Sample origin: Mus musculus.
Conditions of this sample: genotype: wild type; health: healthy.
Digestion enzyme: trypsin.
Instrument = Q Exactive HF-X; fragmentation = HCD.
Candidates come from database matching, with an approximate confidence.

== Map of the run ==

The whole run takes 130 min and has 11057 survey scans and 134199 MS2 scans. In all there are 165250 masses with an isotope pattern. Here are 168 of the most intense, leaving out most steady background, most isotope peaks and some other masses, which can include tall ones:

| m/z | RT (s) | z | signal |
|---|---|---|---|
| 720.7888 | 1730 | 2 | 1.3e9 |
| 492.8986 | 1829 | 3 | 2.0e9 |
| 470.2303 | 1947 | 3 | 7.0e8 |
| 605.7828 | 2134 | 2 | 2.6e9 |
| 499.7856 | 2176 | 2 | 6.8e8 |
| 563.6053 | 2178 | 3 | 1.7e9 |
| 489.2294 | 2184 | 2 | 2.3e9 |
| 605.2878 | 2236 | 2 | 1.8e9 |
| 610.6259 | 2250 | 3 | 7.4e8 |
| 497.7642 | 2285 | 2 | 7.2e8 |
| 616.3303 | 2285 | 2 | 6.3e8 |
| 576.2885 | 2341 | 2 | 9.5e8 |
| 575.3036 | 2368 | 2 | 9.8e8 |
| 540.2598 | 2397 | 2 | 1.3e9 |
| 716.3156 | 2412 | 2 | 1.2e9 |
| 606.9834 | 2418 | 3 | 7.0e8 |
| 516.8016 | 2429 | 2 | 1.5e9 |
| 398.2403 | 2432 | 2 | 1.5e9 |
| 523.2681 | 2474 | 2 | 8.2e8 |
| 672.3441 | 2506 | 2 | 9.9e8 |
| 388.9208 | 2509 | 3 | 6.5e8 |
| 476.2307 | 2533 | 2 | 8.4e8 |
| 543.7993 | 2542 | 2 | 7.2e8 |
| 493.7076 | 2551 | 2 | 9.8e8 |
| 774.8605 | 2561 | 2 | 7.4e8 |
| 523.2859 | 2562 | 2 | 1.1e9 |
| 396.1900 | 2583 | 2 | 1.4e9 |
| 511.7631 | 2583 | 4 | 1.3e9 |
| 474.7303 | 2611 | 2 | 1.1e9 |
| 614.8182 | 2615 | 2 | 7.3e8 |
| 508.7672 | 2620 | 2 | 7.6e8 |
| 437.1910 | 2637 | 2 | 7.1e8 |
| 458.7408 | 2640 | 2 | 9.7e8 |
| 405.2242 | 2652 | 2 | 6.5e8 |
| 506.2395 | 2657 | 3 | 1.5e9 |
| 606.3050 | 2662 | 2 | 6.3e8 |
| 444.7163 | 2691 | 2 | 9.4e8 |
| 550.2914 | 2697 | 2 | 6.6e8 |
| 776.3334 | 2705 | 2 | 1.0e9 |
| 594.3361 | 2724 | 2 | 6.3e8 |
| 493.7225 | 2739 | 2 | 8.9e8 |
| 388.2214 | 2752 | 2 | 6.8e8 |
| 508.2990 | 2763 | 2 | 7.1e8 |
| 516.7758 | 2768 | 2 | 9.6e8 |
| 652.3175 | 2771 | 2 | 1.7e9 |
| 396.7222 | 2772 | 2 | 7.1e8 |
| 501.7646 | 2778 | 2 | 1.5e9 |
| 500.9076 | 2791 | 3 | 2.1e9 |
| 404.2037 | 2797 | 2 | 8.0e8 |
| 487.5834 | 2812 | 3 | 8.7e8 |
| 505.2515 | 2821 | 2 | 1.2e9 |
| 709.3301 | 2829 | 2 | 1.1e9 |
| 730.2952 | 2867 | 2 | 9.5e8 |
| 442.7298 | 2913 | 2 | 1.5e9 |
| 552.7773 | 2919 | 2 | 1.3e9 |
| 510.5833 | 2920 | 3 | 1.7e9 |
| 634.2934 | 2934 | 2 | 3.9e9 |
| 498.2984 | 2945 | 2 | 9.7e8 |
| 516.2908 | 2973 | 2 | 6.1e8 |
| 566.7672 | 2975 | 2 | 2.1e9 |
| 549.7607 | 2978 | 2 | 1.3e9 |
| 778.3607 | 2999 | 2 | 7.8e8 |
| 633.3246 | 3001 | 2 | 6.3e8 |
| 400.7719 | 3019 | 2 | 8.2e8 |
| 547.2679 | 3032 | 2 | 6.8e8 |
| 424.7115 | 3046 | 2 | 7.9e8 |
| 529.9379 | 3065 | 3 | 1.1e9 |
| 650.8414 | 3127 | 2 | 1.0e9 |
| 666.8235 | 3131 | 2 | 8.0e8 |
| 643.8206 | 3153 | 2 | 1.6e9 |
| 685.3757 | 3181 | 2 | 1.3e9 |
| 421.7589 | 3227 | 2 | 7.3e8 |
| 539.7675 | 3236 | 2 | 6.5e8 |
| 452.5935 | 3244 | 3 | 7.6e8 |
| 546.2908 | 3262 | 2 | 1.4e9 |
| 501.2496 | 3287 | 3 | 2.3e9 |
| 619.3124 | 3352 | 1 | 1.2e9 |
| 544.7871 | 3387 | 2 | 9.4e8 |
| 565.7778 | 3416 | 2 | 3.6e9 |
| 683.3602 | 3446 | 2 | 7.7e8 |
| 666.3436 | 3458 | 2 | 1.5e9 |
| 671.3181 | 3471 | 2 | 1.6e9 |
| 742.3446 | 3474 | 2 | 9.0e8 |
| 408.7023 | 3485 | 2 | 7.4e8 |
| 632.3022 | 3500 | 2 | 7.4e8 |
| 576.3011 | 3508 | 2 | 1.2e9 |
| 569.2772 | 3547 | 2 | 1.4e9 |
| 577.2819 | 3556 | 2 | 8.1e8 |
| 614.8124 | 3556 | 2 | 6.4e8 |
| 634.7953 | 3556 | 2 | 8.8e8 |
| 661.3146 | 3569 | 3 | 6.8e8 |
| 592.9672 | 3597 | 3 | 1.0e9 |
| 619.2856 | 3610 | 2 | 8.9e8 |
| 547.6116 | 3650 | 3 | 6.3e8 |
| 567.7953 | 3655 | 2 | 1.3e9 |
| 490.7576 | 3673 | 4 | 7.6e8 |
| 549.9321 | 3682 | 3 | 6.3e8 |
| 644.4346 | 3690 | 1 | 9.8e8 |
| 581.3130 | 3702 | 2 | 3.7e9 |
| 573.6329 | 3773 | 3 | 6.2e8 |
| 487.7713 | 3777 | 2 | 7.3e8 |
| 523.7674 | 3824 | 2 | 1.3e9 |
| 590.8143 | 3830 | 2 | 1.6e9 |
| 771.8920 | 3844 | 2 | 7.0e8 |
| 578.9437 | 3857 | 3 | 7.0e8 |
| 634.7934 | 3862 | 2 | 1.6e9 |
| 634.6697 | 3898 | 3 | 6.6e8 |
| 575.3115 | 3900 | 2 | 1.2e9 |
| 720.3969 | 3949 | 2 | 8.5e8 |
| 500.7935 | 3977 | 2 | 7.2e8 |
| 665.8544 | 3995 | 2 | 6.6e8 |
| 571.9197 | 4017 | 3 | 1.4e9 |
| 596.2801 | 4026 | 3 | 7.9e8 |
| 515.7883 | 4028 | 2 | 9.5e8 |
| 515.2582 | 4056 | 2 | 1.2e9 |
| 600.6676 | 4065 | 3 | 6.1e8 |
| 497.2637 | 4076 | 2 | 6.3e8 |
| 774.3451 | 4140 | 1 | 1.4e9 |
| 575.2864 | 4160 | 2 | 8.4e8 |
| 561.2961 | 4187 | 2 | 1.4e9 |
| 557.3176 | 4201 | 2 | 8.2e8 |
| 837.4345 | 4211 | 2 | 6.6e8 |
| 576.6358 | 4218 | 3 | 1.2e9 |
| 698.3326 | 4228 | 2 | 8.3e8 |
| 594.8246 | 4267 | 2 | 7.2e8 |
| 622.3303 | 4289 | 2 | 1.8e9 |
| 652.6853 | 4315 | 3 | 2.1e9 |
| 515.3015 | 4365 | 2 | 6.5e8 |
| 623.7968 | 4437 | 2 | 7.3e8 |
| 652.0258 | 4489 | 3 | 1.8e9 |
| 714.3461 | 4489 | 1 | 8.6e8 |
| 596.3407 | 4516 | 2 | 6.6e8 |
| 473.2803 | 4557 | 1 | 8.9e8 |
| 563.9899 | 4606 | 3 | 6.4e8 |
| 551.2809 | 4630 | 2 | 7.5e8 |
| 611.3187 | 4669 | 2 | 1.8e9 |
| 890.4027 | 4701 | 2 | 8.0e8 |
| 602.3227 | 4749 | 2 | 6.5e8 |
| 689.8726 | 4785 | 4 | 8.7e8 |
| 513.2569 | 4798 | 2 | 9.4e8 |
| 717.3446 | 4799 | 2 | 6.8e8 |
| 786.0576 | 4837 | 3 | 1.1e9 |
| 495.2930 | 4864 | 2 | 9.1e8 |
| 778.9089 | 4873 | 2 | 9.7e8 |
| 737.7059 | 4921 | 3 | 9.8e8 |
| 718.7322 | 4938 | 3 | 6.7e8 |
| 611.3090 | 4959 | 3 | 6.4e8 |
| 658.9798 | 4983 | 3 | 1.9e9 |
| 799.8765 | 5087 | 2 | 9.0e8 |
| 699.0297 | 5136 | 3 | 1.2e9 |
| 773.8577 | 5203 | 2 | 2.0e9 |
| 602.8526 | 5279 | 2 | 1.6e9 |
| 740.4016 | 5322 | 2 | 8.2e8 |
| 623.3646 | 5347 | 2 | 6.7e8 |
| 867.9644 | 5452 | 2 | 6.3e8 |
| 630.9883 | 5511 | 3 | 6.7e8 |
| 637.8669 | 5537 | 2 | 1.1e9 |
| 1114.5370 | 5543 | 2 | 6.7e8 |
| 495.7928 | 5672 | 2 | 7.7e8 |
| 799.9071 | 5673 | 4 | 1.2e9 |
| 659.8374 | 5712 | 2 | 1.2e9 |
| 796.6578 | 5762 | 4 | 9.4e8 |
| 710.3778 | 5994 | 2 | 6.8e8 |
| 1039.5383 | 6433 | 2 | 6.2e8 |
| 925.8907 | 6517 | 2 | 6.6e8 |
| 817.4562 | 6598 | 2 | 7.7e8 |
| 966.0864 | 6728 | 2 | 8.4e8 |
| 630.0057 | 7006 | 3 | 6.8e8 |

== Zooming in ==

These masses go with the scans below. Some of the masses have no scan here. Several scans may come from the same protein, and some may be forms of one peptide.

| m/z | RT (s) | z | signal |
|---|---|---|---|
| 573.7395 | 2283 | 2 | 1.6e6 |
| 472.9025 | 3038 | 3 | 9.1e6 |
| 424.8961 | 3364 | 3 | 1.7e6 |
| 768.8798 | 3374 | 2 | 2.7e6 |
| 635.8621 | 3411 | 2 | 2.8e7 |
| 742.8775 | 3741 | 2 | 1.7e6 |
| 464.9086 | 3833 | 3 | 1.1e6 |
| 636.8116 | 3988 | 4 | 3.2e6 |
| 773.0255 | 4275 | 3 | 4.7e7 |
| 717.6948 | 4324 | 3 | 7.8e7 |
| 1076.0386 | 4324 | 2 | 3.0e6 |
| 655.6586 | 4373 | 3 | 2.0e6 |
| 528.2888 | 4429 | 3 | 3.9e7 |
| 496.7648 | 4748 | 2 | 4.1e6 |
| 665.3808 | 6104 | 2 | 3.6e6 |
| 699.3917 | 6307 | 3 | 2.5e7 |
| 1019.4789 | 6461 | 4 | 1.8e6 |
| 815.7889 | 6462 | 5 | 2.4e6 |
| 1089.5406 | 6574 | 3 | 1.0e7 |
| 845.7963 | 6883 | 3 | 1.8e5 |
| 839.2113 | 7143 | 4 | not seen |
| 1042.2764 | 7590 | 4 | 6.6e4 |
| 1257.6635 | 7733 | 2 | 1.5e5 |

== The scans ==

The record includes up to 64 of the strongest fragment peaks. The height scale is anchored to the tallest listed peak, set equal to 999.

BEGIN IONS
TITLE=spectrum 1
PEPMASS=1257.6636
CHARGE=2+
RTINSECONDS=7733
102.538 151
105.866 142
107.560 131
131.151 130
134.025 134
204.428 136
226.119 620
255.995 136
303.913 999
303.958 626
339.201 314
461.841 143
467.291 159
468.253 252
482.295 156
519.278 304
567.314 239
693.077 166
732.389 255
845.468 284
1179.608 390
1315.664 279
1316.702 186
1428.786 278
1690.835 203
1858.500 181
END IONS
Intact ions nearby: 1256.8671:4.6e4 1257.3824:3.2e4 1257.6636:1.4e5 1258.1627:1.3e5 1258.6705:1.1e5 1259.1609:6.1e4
Interpreted peaks:
y(5): 519.28
y(7): 732.39
y(8): 845.47
y(13): 1315.66
y(14): 1428.79
y(16): 1690.84
y(22)++: 1179.61
int PQI: 339.20
int PQIEV: 567.31
Best match: GVPQIEVTFDIDANGILNVSAVDK, fairly confident, 90%
Protein: Heat shock cognate 71 kDa protein (Hspa8, P63017)

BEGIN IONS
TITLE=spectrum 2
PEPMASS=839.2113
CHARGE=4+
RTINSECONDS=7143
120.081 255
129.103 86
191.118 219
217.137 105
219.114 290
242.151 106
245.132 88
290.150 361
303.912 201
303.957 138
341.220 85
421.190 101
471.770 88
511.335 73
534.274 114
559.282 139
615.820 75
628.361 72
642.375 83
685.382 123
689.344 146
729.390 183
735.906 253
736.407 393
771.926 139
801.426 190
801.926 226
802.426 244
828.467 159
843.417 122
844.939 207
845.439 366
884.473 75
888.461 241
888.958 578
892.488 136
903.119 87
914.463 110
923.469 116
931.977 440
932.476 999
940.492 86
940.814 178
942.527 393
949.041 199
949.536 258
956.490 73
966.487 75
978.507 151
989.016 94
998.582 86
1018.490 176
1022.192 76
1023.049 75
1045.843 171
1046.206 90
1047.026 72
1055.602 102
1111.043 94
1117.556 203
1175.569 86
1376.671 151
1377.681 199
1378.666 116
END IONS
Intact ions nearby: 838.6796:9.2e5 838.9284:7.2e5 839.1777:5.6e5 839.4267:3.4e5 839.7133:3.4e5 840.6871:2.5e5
Interpreted peaks:
y(8): 942.53
y(8)++: 471.77
y(9): 1055.60
y(14)++: 771.93
y(15)++: 828.47
y(16)++: 892.49
y(17)++: 949.04
y(18)++: 998.58
b(5): 511.34
b(6): 642.38
b(9): 1018.49
b(10): 1117.56
b(10)++: 559.28
b(11)++: 615.82
b(13)++: 729.39
y(17)++ isotope: 949.54
Best match: RALAVMSC(+57.02)EVLQVLQLSDTAIIPISHHVPR, fairly confident, 90%
Protein: Coronin-7 (Coro7, Q9D2V7)

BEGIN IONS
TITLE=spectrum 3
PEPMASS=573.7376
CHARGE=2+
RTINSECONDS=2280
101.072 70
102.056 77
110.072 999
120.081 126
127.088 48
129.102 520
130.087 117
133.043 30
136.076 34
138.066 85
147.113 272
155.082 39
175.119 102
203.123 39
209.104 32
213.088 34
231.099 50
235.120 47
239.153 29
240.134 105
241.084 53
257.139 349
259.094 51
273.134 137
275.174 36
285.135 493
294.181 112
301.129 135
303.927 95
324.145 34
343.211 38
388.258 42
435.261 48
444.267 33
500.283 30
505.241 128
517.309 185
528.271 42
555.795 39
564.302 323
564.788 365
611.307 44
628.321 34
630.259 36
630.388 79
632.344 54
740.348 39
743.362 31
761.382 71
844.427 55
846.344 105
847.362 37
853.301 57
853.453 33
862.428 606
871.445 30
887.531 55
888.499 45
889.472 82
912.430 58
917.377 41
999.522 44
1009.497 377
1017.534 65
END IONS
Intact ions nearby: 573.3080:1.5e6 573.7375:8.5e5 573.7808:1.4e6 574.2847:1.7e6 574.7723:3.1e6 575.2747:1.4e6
Interpreted peaks:
y(1): 147.11
y(2): 294.18
y(6): 846.34
b(2): 301.13
b(6): 853.30
y(1)-H2O: 129.10
y(1)-NH3: 130.09
a(2): 273.13
imm. H: 110.07
imm. F: 120.08
imm. C(cam): 133.04
imm. Y: 136.08
Best match: HYYNC(+57.02)DFK, fairly confident, 90%
Protein: Cell division cycle protein 16 homolog (Cdc16, Q8R349)
Apparently also in the isolation window: HFTEDIQTR/2 at m/z 573.78, with y(1) 175.12, b(2) 285.14, y(4) 517.31, y(6) 761.38, y(7) 862.43, y(8) 1009.50

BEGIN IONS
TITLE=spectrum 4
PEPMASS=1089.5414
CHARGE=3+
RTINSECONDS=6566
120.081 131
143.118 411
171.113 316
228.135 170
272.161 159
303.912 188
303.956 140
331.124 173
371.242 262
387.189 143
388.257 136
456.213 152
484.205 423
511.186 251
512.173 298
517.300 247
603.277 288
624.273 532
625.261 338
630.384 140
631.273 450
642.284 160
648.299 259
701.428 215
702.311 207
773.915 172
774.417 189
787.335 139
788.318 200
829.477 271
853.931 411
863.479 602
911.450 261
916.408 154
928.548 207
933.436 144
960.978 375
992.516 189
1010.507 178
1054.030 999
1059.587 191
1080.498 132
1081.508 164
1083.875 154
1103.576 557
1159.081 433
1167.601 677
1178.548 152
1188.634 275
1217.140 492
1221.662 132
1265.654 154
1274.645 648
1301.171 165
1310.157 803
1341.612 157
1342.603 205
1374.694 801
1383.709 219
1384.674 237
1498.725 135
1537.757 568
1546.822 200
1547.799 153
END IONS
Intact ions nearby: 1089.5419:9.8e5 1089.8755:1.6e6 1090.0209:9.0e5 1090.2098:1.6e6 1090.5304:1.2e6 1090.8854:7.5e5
Interpreted peaks:
y(3): 371.24
y(7): 863.48
y(8): 992.52
y(10): 1221.66
y(13): 1546.82
y(13)++: 773.92
y(14)++: 853.93
y(15)++: 911.45
y(16)++: 960.98
y(17)++: 1010.51
y(18)++: 1054.03
y(19)++: 1103.58
y(20)++: 1167.60
y(21)++: 1217.14
y(22)++: 1274.65
y(23)++: 1310.16
y(24)++: 1383.71
b(2): 171.11
b(3): 272.16
b(4): 387.19
b(6): 648.30
b(9): 933.44
y(20)-NH3++: 1159.08
y(22)-H2O++: 1265.65
y(23)-H2O++: 1301.17
y(24)-H2O++: 1374.69
b(5)-NH3: 484.21
b(6)-NH3: 631.27
b(7)-NH3: 702.31
b(9)-NH3: 916.41
b(28)-H2O++: 1537.76
a(2): 143.12
p-NH3+++: 1083.88
int VQ: 228.14
int TDN: 331.12
imm. F: 120.08
y(13)++ isotope: 774.42
Best match: GLTDNFADVQVSVVDC(+57.02)PDLTKEPFTFPVR, confident, 99%
Protein: Ester hydrolase C11orf54 homolog (Q91V76)

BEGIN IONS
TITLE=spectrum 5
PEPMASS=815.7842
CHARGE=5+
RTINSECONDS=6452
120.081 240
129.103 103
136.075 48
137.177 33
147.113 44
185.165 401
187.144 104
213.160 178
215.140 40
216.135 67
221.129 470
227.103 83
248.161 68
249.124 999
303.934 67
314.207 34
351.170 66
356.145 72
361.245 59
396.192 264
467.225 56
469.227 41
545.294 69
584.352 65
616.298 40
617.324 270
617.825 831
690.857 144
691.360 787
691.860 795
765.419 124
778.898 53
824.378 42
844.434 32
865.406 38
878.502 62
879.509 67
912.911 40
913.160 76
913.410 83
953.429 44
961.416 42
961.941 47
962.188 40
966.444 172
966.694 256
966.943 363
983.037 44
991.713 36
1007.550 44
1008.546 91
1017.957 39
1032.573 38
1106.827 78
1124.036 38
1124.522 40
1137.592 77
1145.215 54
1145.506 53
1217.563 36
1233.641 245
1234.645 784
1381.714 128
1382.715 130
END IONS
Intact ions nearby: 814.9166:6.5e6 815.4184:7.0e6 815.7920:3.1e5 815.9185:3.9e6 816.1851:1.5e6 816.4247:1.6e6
Interpreted peaks:
y(3): 467.23
y(6): 824.38
y(14)++: 961.42
y(15)++: 1017.96
y(17)++: 1124.04
y(23)+++: 953.43
y(27)+++: 1106.83
b(2): 213.16
b(3): 314.21
a(2): 185.17
imm. F: 120.08
imm. Y: 136.08
Best match: LVTISKDPYEAC(+57.02)DGAHALVIC(+57.02)TEWDMFKELDYER, fairly confident, 90%
Protein: UDP-glucose 6-dehydrogenase (Ugdh, O70475)
Apparently also in the isolation window: TFFPEEISSMVLTK/2 at m/z 814.92, with y(1) 147.11, y(2) 248.16, b(2) 249.12, y(3) 361.25, b(3) 396.19, y(7) 765.42, y(8) 878.50, y(9) 1007.55, y(11) 1233.64

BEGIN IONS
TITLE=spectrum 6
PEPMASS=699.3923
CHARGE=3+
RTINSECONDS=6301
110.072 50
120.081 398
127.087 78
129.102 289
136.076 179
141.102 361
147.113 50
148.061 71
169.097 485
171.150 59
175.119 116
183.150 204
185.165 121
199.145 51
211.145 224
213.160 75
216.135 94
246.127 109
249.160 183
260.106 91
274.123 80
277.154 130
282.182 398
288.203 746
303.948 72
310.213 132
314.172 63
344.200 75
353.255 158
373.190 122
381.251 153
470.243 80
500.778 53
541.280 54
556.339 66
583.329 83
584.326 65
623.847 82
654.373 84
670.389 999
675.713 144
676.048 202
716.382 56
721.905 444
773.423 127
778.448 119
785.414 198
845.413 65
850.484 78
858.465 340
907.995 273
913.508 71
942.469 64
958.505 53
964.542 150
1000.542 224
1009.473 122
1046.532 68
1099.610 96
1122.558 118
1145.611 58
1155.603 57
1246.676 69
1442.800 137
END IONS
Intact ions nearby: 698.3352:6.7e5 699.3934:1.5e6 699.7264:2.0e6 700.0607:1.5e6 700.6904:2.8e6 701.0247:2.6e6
Interpreted peaks:
y(1): 175.12
y(2): 288.20
y(6): 670.39
y(7): 785.41
y(8): 913.51
y(9): 1000.54
y(9)++: 500.78
y(10): 1099.61
y(11): 1246.68
y(11)++: 623.85
y(13): 1442.80
y(13)++: 721.91
y(14)++: 778.45
y(15)++: 858.47
y(16)++: 908.00
y(17)++: 964.54
y(18)+++: 675.71
b(2): 169.10
b(3): 282.18
b(4): 381.25
b(5): 541.28
b(6): 654.37
b(8): 850.48
a(2): 141.10
a(4): 353.26
int PL-CO: 183.15
int LV-CO: 185.17
int PL: 211.15
int LV: 213.16
int SK: 216.14
int C(+57.02)L-CO: 246.13
int VC(+57.02): 260.11
int C(+57.02)L: 274.12
int PLV: 310.21
int PVF: 344.20
int LVC(+57.02): 373.19
int PLVC(+57.02): 470.24
int PLVC(+57.02)L: 583.33
imm. F: 120.08
y(18)+++ isotope: 676.05
Best match: APLVC(+57.02)LPVFVSKDPGLDLR, confident, 99%
Protein: Ester hydrolase C11orf54 homolog (Q91V76)

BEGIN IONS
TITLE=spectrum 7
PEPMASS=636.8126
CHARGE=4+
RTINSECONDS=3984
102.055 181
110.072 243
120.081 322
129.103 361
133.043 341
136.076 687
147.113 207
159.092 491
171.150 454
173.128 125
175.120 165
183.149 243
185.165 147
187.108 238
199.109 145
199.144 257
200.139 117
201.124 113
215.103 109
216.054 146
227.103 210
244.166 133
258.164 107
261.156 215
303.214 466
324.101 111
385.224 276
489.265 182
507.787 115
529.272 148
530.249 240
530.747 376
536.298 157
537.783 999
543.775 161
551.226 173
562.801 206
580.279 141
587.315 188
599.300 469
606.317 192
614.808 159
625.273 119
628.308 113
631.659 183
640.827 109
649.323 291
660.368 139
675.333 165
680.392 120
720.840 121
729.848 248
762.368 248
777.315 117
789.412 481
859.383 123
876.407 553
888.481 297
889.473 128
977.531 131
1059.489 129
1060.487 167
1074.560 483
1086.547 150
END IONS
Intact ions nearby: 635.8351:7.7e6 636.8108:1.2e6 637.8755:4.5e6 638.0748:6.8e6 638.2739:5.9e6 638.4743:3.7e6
Interpreted peaks:
y(1): 147.11
y(2): 261.16
y(6): 675.33
y(7): 762.37
y(8): 876.41
y(10): 1086.55
y(10)++: 543.78
b(6): 680.39
b(9): 977.53
b(9)++: 489.27
b(10)++: 562.80
b(11)++: 606.32
b(13)++: 729.85
y(1)-H2O: 129.10
y(8)-NH3: 859.38
b(12)-H2O++: 640.83
b(13)-H2O++: 720.84
imm. E: 102.06
imm. H: 110.07
imm. F: 120.08
imm. C(cam): 133.04
Best match: VKAHIMPAEFSSC(+57.02)PLNSDEAVNK, fairly confident, 90%
Protein: Ester hydrolase C11orf54 homolog (Q91V76)
Apparently also in the isolation window: VVWVEEIDKR/2 at m/z 636.85, with y(1) 175.12, b(2) 199.14, y(2) 303.21, b(3) 385.22, y(5) 660.37, y(6) 789.41, y(7) 888.48, y(8) 1074.56

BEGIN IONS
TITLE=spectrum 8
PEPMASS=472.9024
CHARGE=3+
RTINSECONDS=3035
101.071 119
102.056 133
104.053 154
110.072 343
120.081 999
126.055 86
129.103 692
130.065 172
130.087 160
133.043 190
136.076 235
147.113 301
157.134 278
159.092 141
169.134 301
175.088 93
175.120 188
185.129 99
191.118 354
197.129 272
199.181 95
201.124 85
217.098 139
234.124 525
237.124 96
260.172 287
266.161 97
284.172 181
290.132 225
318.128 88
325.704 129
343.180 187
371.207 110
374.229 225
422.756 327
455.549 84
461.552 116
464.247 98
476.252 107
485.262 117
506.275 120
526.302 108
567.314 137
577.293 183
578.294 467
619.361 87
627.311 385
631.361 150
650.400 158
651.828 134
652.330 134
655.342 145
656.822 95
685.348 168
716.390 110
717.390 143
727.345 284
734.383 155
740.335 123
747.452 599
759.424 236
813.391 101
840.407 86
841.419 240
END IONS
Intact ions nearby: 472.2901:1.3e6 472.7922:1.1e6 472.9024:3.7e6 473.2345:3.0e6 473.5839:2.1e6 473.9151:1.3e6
Interpreted peaks:
y(1): 147.11
y(2): 284.17
y(4): 526.30
y(5): 655.34
y(6): 841.42
y(7)++: 485.26
y(9)++: 578.29
y(10)++: 651.83
y(1)-H2O: 129.10
y(1)-NH3: 130.09
y(2)-H2O: 266.16
y(7)-H2O++: 476.25
a(2): 234.12
imm. E: 102.06
imm. H: 110.07
imm. F: 120.08
imm. W: 159.09
y(10)++ isotope: 652.33
Best match: NFGEKWEEIHK, confident, 99%
Protein: Sortilin (Sort1, Q6PHU5)
Apparently also in the isolation window: VRYSLDPENPTK/3 at m/z 473.58, with b(4) 506.28, b(5) 619.36, y(6) 685.35, b(6) 734.38

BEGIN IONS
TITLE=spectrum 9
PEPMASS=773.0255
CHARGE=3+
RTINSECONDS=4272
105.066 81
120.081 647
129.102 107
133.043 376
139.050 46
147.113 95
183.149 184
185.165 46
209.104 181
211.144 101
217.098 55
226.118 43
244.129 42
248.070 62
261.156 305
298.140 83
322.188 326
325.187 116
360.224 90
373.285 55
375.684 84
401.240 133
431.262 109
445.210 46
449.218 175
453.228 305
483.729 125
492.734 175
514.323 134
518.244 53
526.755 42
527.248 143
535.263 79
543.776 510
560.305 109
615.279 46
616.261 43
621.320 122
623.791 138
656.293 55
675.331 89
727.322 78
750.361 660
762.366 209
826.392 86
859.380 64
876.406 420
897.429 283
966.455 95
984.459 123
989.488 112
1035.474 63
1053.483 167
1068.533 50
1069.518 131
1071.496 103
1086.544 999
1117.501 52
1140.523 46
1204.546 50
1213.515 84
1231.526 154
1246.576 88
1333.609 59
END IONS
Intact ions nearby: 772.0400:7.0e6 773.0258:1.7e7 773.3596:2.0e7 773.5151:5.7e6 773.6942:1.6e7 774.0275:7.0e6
Relative to scan 7, the neutral mass is about 227.17 Da lighter. The peaks in common include scan 7's y(1), y(2), y(6), y(7), y(8), y(10) and y(10)++. Moved by the same mass, divided by the ion's charge: scan 7's b(6) to 453.23 (b(4) here), b(9) to 750.36 (b(7) here), b(9)++ to 375.68 (b(7)++ here), b(10)++ to 449.22 (b(8)++ here), b(11)++ to 492.73 (b(9)++ here).
Interpreted peaks:
y(1): 147.11
y(2): 261.16
y(3): 360.22
y(4): 431.26
y(5): 560.31
y(6): 675.33
y(7): 762.37
y(8): 876.41
y(9): 989.49
y(10): 1086.54
y(10)++: 543.78
y(11): 1246.58
y(11)++: 623.79
y(12): 1333.61
b(2): 209.10
b(3): 322.19
b(4): 453.23
b(6): 621.32
b(7): 750.36
b(7)++: 375.68
b(8): 897.43
b(8)++: 449.22
b(9): 984.46
b(9)++: 492.73
b(10): 1071.50
b(11): 1231.53
b(11)++: 616.26
y(1)-H2O: 129.10
y(2)-NH3: 244.13
y(8)-NH3: 859.38
y(10)-H2O: 1068.53
y(10)-NH3: 1069.52
y(10)-NH3++: 535.26
y(11)-NH3++: 615.28
b(9)-H2O: 966.46
b(9)-H2O++: 483.73
b(10)-H2O: 1053.48
b(10)-H2O++: 527.25
b(11)-H2O: 1213.52
int PL-CO: 183.15
int PL: 211.14
int SC(+57.02): 248.07
int PAE: 298.14
int PLN: 325.19
int PAEF: 445.21
int PLNSDE: 656.29
imm. F: 120.08
imm. C(cam): 133.04
Best match: AHIMPAEFSSC(+57.02)PLNSDEAVNK, confident, 99%
Protein: Ester hydrolase C11orf54 homolog (Q91V76)

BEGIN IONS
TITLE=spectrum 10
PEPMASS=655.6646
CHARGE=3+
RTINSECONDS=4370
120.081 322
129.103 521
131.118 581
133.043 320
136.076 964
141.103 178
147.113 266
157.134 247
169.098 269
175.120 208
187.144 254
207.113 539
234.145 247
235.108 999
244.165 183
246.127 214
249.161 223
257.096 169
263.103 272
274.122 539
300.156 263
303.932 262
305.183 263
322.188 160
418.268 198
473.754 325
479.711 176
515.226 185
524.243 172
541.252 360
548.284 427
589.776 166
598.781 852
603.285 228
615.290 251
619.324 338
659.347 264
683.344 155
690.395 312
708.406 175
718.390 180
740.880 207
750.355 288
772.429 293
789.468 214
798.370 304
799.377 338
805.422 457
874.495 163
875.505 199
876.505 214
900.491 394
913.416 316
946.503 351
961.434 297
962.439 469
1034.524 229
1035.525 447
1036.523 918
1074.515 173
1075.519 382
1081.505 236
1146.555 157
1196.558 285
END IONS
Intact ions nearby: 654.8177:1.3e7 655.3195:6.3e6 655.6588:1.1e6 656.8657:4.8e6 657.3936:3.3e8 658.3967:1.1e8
Interpreted peaks:
y(1): 175.12
y(2): 322.19
y(4): 548.28
y(5): 619.32
y(6): 718.39
y(7): 805.42
y(8)-H2O: 900.49
b(8)-H2O++: 479.71
b(11)-H2O++: 615.29
imm. F: 120.08
Best match: EEWHGHVTALSVAPEFR, fairly confident, 90%
Protein: N-alpha-acetyltransferase 20 (Naa20, P61600)

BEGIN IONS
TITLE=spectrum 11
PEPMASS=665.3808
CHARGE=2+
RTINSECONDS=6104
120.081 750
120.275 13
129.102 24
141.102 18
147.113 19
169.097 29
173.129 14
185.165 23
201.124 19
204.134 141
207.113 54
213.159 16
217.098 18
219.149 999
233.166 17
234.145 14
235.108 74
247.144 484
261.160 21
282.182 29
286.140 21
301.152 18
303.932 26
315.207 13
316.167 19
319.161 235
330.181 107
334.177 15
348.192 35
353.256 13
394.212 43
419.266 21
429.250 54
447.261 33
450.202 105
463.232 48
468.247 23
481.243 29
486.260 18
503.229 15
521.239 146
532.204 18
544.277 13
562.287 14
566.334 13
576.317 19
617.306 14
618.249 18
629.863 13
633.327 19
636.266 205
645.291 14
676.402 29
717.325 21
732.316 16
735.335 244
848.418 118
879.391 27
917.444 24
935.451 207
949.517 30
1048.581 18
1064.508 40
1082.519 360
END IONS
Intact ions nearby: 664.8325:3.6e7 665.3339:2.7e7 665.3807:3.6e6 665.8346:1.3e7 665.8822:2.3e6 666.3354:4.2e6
Compared with scan 6, the neutral mass is about 766.41 Da lighter. The peaks in common include scan 6's b(2) and b(3). Shifted by that mass: scan 6's y(13) to 676.40 (y(6) here).
Interpreted peaks:
y(1): 147.11
y(2): 234.15
y(6): 676.40
y(8): 949.52
y(9): 1048.58
y(11)++: 629.86
b(2): 169.10
b(3): 282.18
y(1)-H2O: 129.10
a(2): 141.10
imm. F: 120.08
Best match: APLVC(+57.02)LPVFVSK, fairly confident, 90%
Protein: Ester hydrolase C11orf54 homolog (Q91V76)

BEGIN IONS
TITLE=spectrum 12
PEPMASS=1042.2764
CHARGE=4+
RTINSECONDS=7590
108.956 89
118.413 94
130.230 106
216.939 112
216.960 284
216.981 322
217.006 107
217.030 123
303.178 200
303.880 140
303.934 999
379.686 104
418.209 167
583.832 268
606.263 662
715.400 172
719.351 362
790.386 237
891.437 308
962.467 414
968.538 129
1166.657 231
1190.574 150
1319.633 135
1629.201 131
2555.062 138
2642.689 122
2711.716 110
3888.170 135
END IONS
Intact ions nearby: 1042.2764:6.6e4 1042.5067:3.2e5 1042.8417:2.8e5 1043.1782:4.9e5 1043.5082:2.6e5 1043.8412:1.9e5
Interpreted peaks:
y(2): 303.18
y(3): 418.21
y(5): 606.26
y(6): 719.35
y(7): 790.39
y(8): 891.44
y(9): 962.47
y(11): 1190.57
y(12): 1319.63
Best match: LAANAFLAQRISSINSISALC(+57.02)EATGADVEEVATAIGMDQR via the M+2 peak, tentative, 50% or none of these, tentative, 50%
Protein: UDP-glucose 6-dehydrogenase (Ugdh, O70475), if the peptide is right

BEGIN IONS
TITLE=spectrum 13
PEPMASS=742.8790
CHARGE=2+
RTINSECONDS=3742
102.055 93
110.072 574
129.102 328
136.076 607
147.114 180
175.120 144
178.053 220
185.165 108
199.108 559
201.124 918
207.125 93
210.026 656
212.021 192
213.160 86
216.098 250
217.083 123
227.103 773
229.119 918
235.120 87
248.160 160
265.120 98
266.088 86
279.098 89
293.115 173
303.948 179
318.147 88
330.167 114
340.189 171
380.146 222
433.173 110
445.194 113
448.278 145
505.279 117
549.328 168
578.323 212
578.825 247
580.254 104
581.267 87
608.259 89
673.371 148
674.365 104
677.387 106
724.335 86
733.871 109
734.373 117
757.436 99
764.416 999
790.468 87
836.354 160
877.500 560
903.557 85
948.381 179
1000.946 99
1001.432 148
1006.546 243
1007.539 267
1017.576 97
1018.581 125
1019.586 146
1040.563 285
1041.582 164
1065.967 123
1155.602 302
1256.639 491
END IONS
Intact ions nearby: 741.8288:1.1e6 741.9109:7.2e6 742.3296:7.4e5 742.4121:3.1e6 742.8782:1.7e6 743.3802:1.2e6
Interpreted peaks:
y(1): 147.11
y(2): 248.16
y(4): 448.28
y(5): 549.33
y(6): 677.39
y(7): 764.42
y(8): 877.50
y(9): 1040.56
y(10): 1155.60
y(11): 1256.64
b(2): 229.12
b(3): 330.17
b(4): 445.19
b(5): 608.26
y(1)-H2O: 129.10
a(2): 201.12
p-H2O++: 733.87
p-NH3++: 734.37
int SQ: 216.10
int TD: 217.08
int DY: 279.10
int TDY: 380.15
imm. E: 102.06
imm. Y: 136.08
Best match: VETDYISQTSLTK, confident, 99%
Protein: Macrophage-expressed gene 1 protein (Mpeg1, A1L314)

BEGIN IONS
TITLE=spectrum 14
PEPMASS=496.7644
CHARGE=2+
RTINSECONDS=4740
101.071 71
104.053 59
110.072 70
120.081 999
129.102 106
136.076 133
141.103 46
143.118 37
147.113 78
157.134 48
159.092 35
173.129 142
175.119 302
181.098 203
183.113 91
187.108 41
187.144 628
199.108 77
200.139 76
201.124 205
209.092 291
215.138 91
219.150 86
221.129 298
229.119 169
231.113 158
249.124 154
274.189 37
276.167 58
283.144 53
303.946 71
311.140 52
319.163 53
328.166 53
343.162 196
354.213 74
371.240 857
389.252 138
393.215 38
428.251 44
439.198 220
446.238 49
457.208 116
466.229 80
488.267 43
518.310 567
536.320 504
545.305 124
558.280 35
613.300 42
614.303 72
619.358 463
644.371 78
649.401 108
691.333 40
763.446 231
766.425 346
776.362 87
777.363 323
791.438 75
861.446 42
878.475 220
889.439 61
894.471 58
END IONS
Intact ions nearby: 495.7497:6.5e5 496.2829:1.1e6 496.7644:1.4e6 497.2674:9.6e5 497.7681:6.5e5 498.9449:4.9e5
Interpreted peaks:
y(1): 175.12
y(2): 274.19
y(3): 371.24
y(4): 518.31
y(5): 619.36
y(6): 766.43
y(3)-NH3: 354.21
b(2)-H2O: 209.09
b(4)-H2O: 457.21
a(2): 199.11
imm. F: 120.08
Best match: EPFTFPVR, confident, 99%
Protein: Ester hydrolase C11orf54 homolog (Q91V76)
Apparently also in the isolation window: LDNIFLTR/2 at m/z 496.28, with b(2) 229.12, y(2) 276.17, b(3) 343.16, y(3) 389.25, y(4) 536.32, y(5) 649.40, y(6) 763.45, y(7) 878.48

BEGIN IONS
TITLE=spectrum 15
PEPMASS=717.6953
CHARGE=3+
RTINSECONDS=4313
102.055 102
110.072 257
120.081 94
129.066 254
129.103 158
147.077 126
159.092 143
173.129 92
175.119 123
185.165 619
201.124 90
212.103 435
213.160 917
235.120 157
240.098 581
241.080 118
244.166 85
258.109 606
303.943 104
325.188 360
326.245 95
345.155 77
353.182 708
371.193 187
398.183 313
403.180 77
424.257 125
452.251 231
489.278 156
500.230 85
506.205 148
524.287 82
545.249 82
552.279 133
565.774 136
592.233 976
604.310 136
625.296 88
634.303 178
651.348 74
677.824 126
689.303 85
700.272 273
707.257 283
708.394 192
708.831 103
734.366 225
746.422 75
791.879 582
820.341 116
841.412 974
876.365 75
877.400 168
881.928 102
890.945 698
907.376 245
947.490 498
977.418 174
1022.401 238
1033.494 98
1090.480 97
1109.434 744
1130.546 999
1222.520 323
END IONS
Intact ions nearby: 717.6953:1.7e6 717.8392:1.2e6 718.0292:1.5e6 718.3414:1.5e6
Interpreted peaks:
y(1): 175.12
y(4): 489.28
y(5): 604.31
y(8): 877.40
y(10): 1033.49
y(11): 1130.55
y(11)++: 565.77
y(12)++: 634.30
y(13)++: 677.82
y(14)++: 734.37
y(15)++: 791.88
y(16)++: 841.41
y(17)++: 890.95
y(18)++: 947.49
b(2): 258.11
b(3): 371.19
y(12)-H2O++: 625.30
b(2)-H2O: 240.10
b(2)-NH3: 241.08
b(3)-H2O: 353.18
b(4)-H2O: 452.25
a(1): 102.06
int LS-CO: 173.13
int IV-CO: 185.17
int LS: 201.12
int IV: 213.16
int HP: 235.12
imm. H: 110.07
Best match: EQIVVDLSHPGVSADDQVSR, confident, 99%
Protein: UDP-glucose 6-dehydrogenase (Ugdh, O70475)

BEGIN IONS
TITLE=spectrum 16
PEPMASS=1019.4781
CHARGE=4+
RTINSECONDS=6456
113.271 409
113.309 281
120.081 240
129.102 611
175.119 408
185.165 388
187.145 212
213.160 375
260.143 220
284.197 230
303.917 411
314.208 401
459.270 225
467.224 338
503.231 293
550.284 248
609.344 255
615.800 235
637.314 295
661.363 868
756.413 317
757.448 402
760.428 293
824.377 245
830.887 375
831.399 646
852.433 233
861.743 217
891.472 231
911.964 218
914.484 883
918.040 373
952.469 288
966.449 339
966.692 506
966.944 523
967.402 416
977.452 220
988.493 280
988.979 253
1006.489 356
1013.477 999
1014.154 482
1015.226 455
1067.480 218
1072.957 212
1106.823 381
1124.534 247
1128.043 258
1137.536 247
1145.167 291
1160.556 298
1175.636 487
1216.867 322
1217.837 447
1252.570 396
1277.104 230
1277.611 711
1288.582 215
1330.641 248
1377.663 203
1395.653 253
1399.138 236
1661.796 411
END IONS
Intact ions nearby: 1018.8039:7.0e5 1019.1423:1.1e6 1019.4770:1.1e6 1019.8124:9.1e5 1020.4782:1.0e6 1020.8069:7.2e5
The same neutral mass as scan 5, at another charge and at about the same time. The peaks in common include that scan's b(2), b(3), y(3), y(6) and y(27)+++.
Interpreted peaks:
y(1): 175.12
y(3): 467.22
y(6): 824.38
y(7): 952.47
y(8)++: 550.28
y(9)++: 615.80
y(16)++: 1067.48
y(21)+++: 861.74
y(27)+++: 1106.82
y(28)+++: 1145.17
y(30)+++: 1216.87
b(2): 213.16
b(3): 314.21
b(7): 757.45
b(12): 1377.66
a(2): 185.17
p-NH3++++: 1015.23
int ALV: 284.20
imm. F: 120.08
Best match: LVTISKDPYEAC(+57.02)DGAHALVIC(+57.02)TEWDMFKELDYER, fairly confident, 90%
Protein: UDP-glucose 6-dehydrogenase (Ugdh, O70475)

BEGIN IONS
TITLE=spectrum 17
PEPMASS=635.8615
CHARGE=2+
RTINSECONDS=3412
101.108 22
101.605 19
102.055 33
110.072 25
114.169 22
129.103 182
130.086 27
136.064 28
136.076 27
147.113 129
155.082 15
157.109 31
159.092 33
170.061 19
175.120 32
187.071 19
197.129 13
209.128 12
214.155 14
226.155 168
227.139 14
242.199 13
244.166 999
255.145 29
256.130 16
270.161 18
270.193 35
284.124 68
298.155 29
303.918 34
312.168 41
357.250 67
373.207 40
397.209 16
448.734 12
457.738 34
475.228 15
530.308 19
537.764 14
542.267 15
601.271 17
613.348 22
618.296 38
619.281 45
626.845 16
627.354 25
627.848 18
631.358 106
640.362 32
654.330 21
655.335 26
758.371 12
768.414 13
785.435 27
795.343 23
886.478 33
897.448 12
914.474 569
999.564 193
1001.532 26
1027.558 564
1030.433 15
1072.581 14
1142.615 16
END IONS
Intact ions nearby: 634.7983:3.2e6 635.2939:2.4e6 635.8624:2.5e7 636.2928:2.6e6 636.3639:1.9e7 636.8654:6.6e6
Interpreted peaks:
y(1): 147.11
y(2): 244.17
y(3): 357.25
y(6): 640.36
y(9): 1001.53
b(2): 270.19
b(4): 530.31
b(5): 631.36
b(7): 785.44
b(8): 914.47
b(8)++: 457.74
b(9): 1027.56
y(1)-H2O: 129.10
y(1)-NH3: 130.09
y(2)-H2O: 226.16
y(2)-NH3: 227.14
b(5)-H2O: 613.35
b(8)-NH3: 897.45
b(8)-H2O++: 448.73
a(2): 242.20
a(8): 886.48
a(9): 999.56
p-NH3++: 627.35
int PG: 155.08
int GE: 187.07
int TPG: 256.13
int PGE: 284.12
int PGEI: 397.21
imm. K: 101.11
imm. E: 102.06
imm. Y: 136.08
Best match: RIPYTPGEIPK, confident, 99%
Protein: UDP-glucose 6-dehydrogenase (Ugdh, O70475)

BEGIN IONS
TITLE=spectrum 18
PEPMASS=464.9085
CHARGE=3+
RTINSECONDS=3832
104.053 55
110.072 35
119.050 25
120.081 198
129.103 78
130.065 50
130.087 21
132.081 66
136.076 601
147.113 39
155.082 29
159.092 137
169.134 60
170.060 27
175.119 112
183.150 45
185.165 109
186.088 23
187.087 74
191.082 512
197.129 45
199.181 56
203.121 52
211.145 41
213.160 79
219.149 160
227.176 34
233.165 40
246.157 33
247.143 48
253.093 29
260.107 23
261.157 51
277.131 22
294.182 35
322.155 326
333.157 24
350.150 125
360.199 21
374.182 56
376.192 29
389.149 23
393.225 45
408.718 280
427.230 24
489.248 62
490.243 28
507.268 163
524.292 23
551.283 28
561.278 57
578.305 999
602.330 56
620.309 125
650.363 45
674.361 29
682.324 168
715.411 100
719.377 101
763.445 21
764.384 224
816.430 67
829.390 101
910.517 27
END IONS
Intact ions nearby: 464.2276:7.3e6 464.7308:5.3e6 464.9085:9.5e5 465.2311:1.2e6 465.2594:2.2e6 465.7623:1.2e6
Interpreted peaks:
y(1): 175.12
y(5): 650.36
y(6): 763.45
y(7): 910.52
y(8)++: 524.29
a(2): 203.12
imm. M: 104.05
imm. H: 110.07
imm. F: 120.08
Best match: MVN(+0.98)HFIAEFKR, tentative, 60% or none of these, tentative, 40%
Protein: Heat shock cognate 71 kDa protein (Hspa8, P63017), if the peptide is right

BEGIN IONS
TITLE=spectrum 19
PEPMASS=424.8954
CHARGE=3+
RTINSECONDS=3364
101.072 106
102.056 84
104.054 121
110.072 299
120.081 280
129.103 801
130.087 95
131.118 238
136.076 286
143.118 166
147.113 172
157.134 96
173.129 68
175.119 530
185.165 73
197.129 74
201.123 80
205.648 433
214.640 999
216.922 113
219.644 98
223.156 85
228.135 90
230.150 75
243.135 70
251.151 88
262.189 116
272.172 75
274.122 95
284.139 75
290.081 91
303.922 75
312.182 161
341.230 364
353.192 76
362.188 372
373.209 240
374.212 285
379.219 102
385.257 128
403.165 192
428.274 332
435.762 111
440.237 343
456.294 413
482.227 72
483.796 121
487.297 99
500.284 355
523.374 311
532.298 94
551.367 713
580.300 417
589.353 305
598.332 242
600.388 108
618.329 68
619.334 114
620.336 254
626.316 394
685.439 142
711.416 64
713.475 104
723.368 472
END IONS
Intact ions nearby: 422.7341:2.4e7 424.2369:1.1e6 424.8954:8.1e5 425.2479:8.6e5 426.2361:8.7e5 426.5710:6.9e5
Interpreted peaks:
y(1): 175.12
y(3): 428.27
y(3)++: 214.64
y(6)++: 379.22
y(7)++: 435.76
y(8)++: 500.28
y(9)++: 580.30
b(2): 274.12
b(3): 403.17
imm. E: 102.06
Best match: LC(+57.02)ELLTDPRR, confident, 99%
Protein: Serine/threonine-protein phosphatase 4 regulatory subunit 2 (Ppp4r2, Q0VGB7)
Apparently also in the isolation window: LRAPLPWQHR/3 at m/z 425.25, with b(3) 341.23, y(3) 440.24, b(5) 551.37, y(4) 626.32, y(5) 723.37

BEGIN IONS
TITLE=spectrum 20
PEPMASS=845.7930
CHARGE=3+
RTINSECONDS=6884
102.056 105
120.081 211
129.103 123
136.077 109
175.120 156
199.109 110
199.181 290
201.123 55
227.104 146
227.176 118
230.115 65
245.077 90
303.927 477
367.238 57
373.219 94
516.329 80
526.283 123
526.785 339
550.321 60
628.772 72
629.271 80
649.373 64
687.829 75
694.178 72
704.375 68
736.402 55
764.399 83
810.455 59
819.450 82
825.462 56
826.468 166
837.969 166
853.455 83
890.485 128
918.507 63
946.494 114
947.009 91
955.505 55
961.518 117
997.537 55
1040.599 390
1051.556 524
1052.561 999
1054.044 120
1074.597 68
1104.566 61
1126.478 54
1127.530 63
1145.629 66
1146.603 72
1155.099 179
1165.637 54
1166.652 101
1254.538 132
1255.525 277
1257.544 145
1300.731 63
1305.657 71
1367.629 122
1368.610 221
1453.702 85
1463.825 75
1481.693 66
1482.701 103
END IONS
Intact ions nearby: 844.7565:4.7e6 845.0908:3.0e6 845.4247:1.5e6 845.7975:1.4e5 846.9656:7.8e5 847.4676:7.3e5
Interpreted peaks:
y(1): 175.12
y(7): 819.45
y(8): 890.49
y(9): 961.52
y(10): 1074.60
y(16)++: 853.46
y(17)++: 946.49
y(19)++: 1054.04
y(20)++: 1104.57
y(21)++: 1155.10
b(2): 227.18
y(21)-NH3++: 1146.60
b(5)-NH3: 526.28
a(2): 199.18
imm. E: 102.06
imm. F: 120.08
Best match: ILTTNTWSSELSKLAANAFLAQR, fairly confident, 90%
Protein: UDP-glucose 6-dehydrogenase (Ugdh, O70475)
Apparently also in the isolation window: LGVGAFNLTLSMLPTR/2 at m/z 845.47, with y(3) 373.22, y(6) 704.38, y(8) 918.51, y(10) 1145.63

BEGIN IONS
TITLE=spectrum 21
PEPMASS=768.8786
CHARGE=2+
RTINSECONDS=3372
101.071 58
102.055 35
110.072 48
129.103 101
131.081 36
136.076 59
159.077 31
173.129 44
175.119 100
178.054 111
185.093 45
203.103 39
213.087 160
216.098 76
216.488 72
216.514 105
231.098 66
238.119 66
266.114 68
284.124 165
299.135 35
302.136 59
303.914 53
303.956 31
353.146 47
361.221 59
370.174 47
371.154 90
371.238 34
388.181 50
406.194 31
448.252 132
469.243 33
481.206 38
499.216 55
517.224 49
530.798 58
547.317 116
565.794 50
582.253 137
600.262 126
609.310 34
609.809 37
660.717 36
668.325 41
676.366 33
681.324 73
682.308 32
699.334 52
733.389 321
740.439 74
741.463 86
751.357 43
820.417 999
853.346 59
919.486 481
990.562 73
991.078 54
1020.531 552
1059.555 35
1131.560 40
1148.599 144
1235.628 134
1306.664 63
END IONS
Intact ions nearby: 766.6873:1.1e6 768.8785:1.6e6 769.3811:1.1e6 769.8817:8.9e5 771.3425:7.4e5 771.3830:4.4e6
Interpreted peaks:
y(1): 175.12
y(3): 361.22
y(4): 448.25
y(5): 547.32
y(6): 676.37
y(7): 733.39
y(8): 820.42
y(9): 919.49
y(10): 1020.53
y(11): 1148.60
y(12): 1235.63
y(13): 1306.66
b(2): 231.10
b(3): 302.14
b(5): 517.22
y(11)-NH3: 1131.56
y(11)-H2O++: 565.79
y(12)-H2O++: 609.31
y(12)-NH3++: 609.81
b(2)-H2O: 213.09
b(3)-H2O: 284.12
b(4)-H2O: 371.15
b(5)-H2O: 499.22
b(6)-H2O: 600.26
b(7)-H2O: 699.33
a(1): 102.06
a(2): 203.10
int AS-CO: 131.08
int AS: 159.08
int SQ: 216.10
int TASQ: 388.18
imm. Q: 101.07
Best match: ETASQTVSGEVSSVR, confident, 99%
Protein: Serine/threonine-protein phosphatase 4 regulatory subunit 2 (Ppp4r2, Q0VGB7)

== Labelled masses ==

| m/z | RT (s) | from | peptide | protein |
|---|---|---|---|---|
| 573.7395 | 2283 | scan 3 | HYYNC(+57.02)DFK | Cdc16 |
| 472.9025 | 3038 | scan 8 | NFGEKWEEIHK | Sort1 |
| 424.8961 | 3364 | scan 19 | LC(+57.02)ELLTDPRR | Ppp4r2 |
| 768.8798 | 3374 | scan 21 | ETASQTVSGEVSSVR | Ppp4r2 |
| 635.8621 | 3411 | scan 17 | RIPYTPGEIPK | Ugdh |
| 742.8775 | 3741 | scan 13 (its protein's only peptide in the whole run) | VETDYISQTSLTK | Mpeg1 (rests on one peptide) |
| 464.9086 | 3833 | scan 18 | MVN(+0.98)HFIAEFKR (uncertain) | Hspa8, if the peptide is right |
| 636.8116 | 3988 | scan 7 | VKAHIMPAEFSSC(+57.02)PLNSDEAVNK | Ester hydrolase C11orf54 homolog (Q91V76) |
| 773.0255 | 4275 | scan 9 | AHIMPAEFSSC(+57.02)PLNSDEAVNK | Ester hydrolase C11orf54 homolog (Q91V76) |
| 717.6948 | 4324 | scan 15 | EQIVVDLSHPGVSADDQVSR | Ugdh |
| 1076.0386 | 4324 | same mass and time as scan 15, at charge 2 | EQIVVDLSHPGVSADDQVSR | Ugdh |
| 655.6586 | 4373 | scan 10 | EEWHGHVTALSVAPEFR | Naa20 |
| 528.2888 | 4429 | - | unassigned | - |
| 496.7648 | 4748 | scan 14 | EPFTFPVR | Ester hydrolase C11orf54 homolog (Q91V76) |
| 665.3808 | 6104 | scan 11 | APLVC(+57.02)LPVFVSK | Ester hydrolase C11orf54 homolog (Q91V76) |
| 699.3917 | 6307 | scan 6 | APLVC(+57.02)LPVFVSKDPGLDLR | Ester hydrolase C11orf54 homolog (Q91V76) |
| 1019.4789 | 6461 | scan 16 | LVTISKDPYEAC(+57.02)DGAHALVIC(+57.02)TEWDMFKELDYER | Ugdh |
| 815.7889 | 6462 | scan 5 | LVTISKDPYEAC(+57.02)DGAHALVIC(+57.02)TEWDMFKELDYER | Ugdh |
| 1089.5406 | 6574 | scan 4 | GLTDNFADVQVSVVDC(+57.02)PDLTKEPFTFPVR | Ester hydrolase C11orf54 homolog (Q91V76) |
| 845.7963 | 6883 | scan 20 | ILTTNTWSSELSKLAANAFLAQR | Ugdh |
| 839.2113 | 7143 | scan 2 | RALAVMSC(+57.02)EVLQVLQLSDTAIIPISHHVPR | Coro7 |
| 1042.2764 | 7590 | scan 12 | LAANAFLAQRISSINSISALC(+57.02)EATGADVEEVATAIGMDQR via the M+2 peak (uncertain) | Ugdh, if the peptide is right |
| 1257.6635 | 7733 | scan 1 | GVPQIEVTFDIDANGILNVSAVDK | Hspa8 |

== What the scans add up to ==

- Scans 4, 6, 7, 9, 11 and 14: 6 peptides of Ester hydrolase C11orf54 homolog (Q91V76). These scans cover residues 23-51, 214-236 and 245-263 of its 315 residues.
- Scans 5, 15, 16, 17 and 20: 4 peptides of UDP-glucose 6-dehydrogenase (Ugdh, O70475). These scans cover residues 208-230, 374-427 and 470-480 of its 493 residues. Scan 12 may belong here too.
- Scans 19 and 21: 2 peptides of Serine/threonine-protein phosphatase 4 regulatory subunit 2 (Ppp4r2, Q0VGB7). These scans cover residues 104-113 and 258-272 of its 417 residues.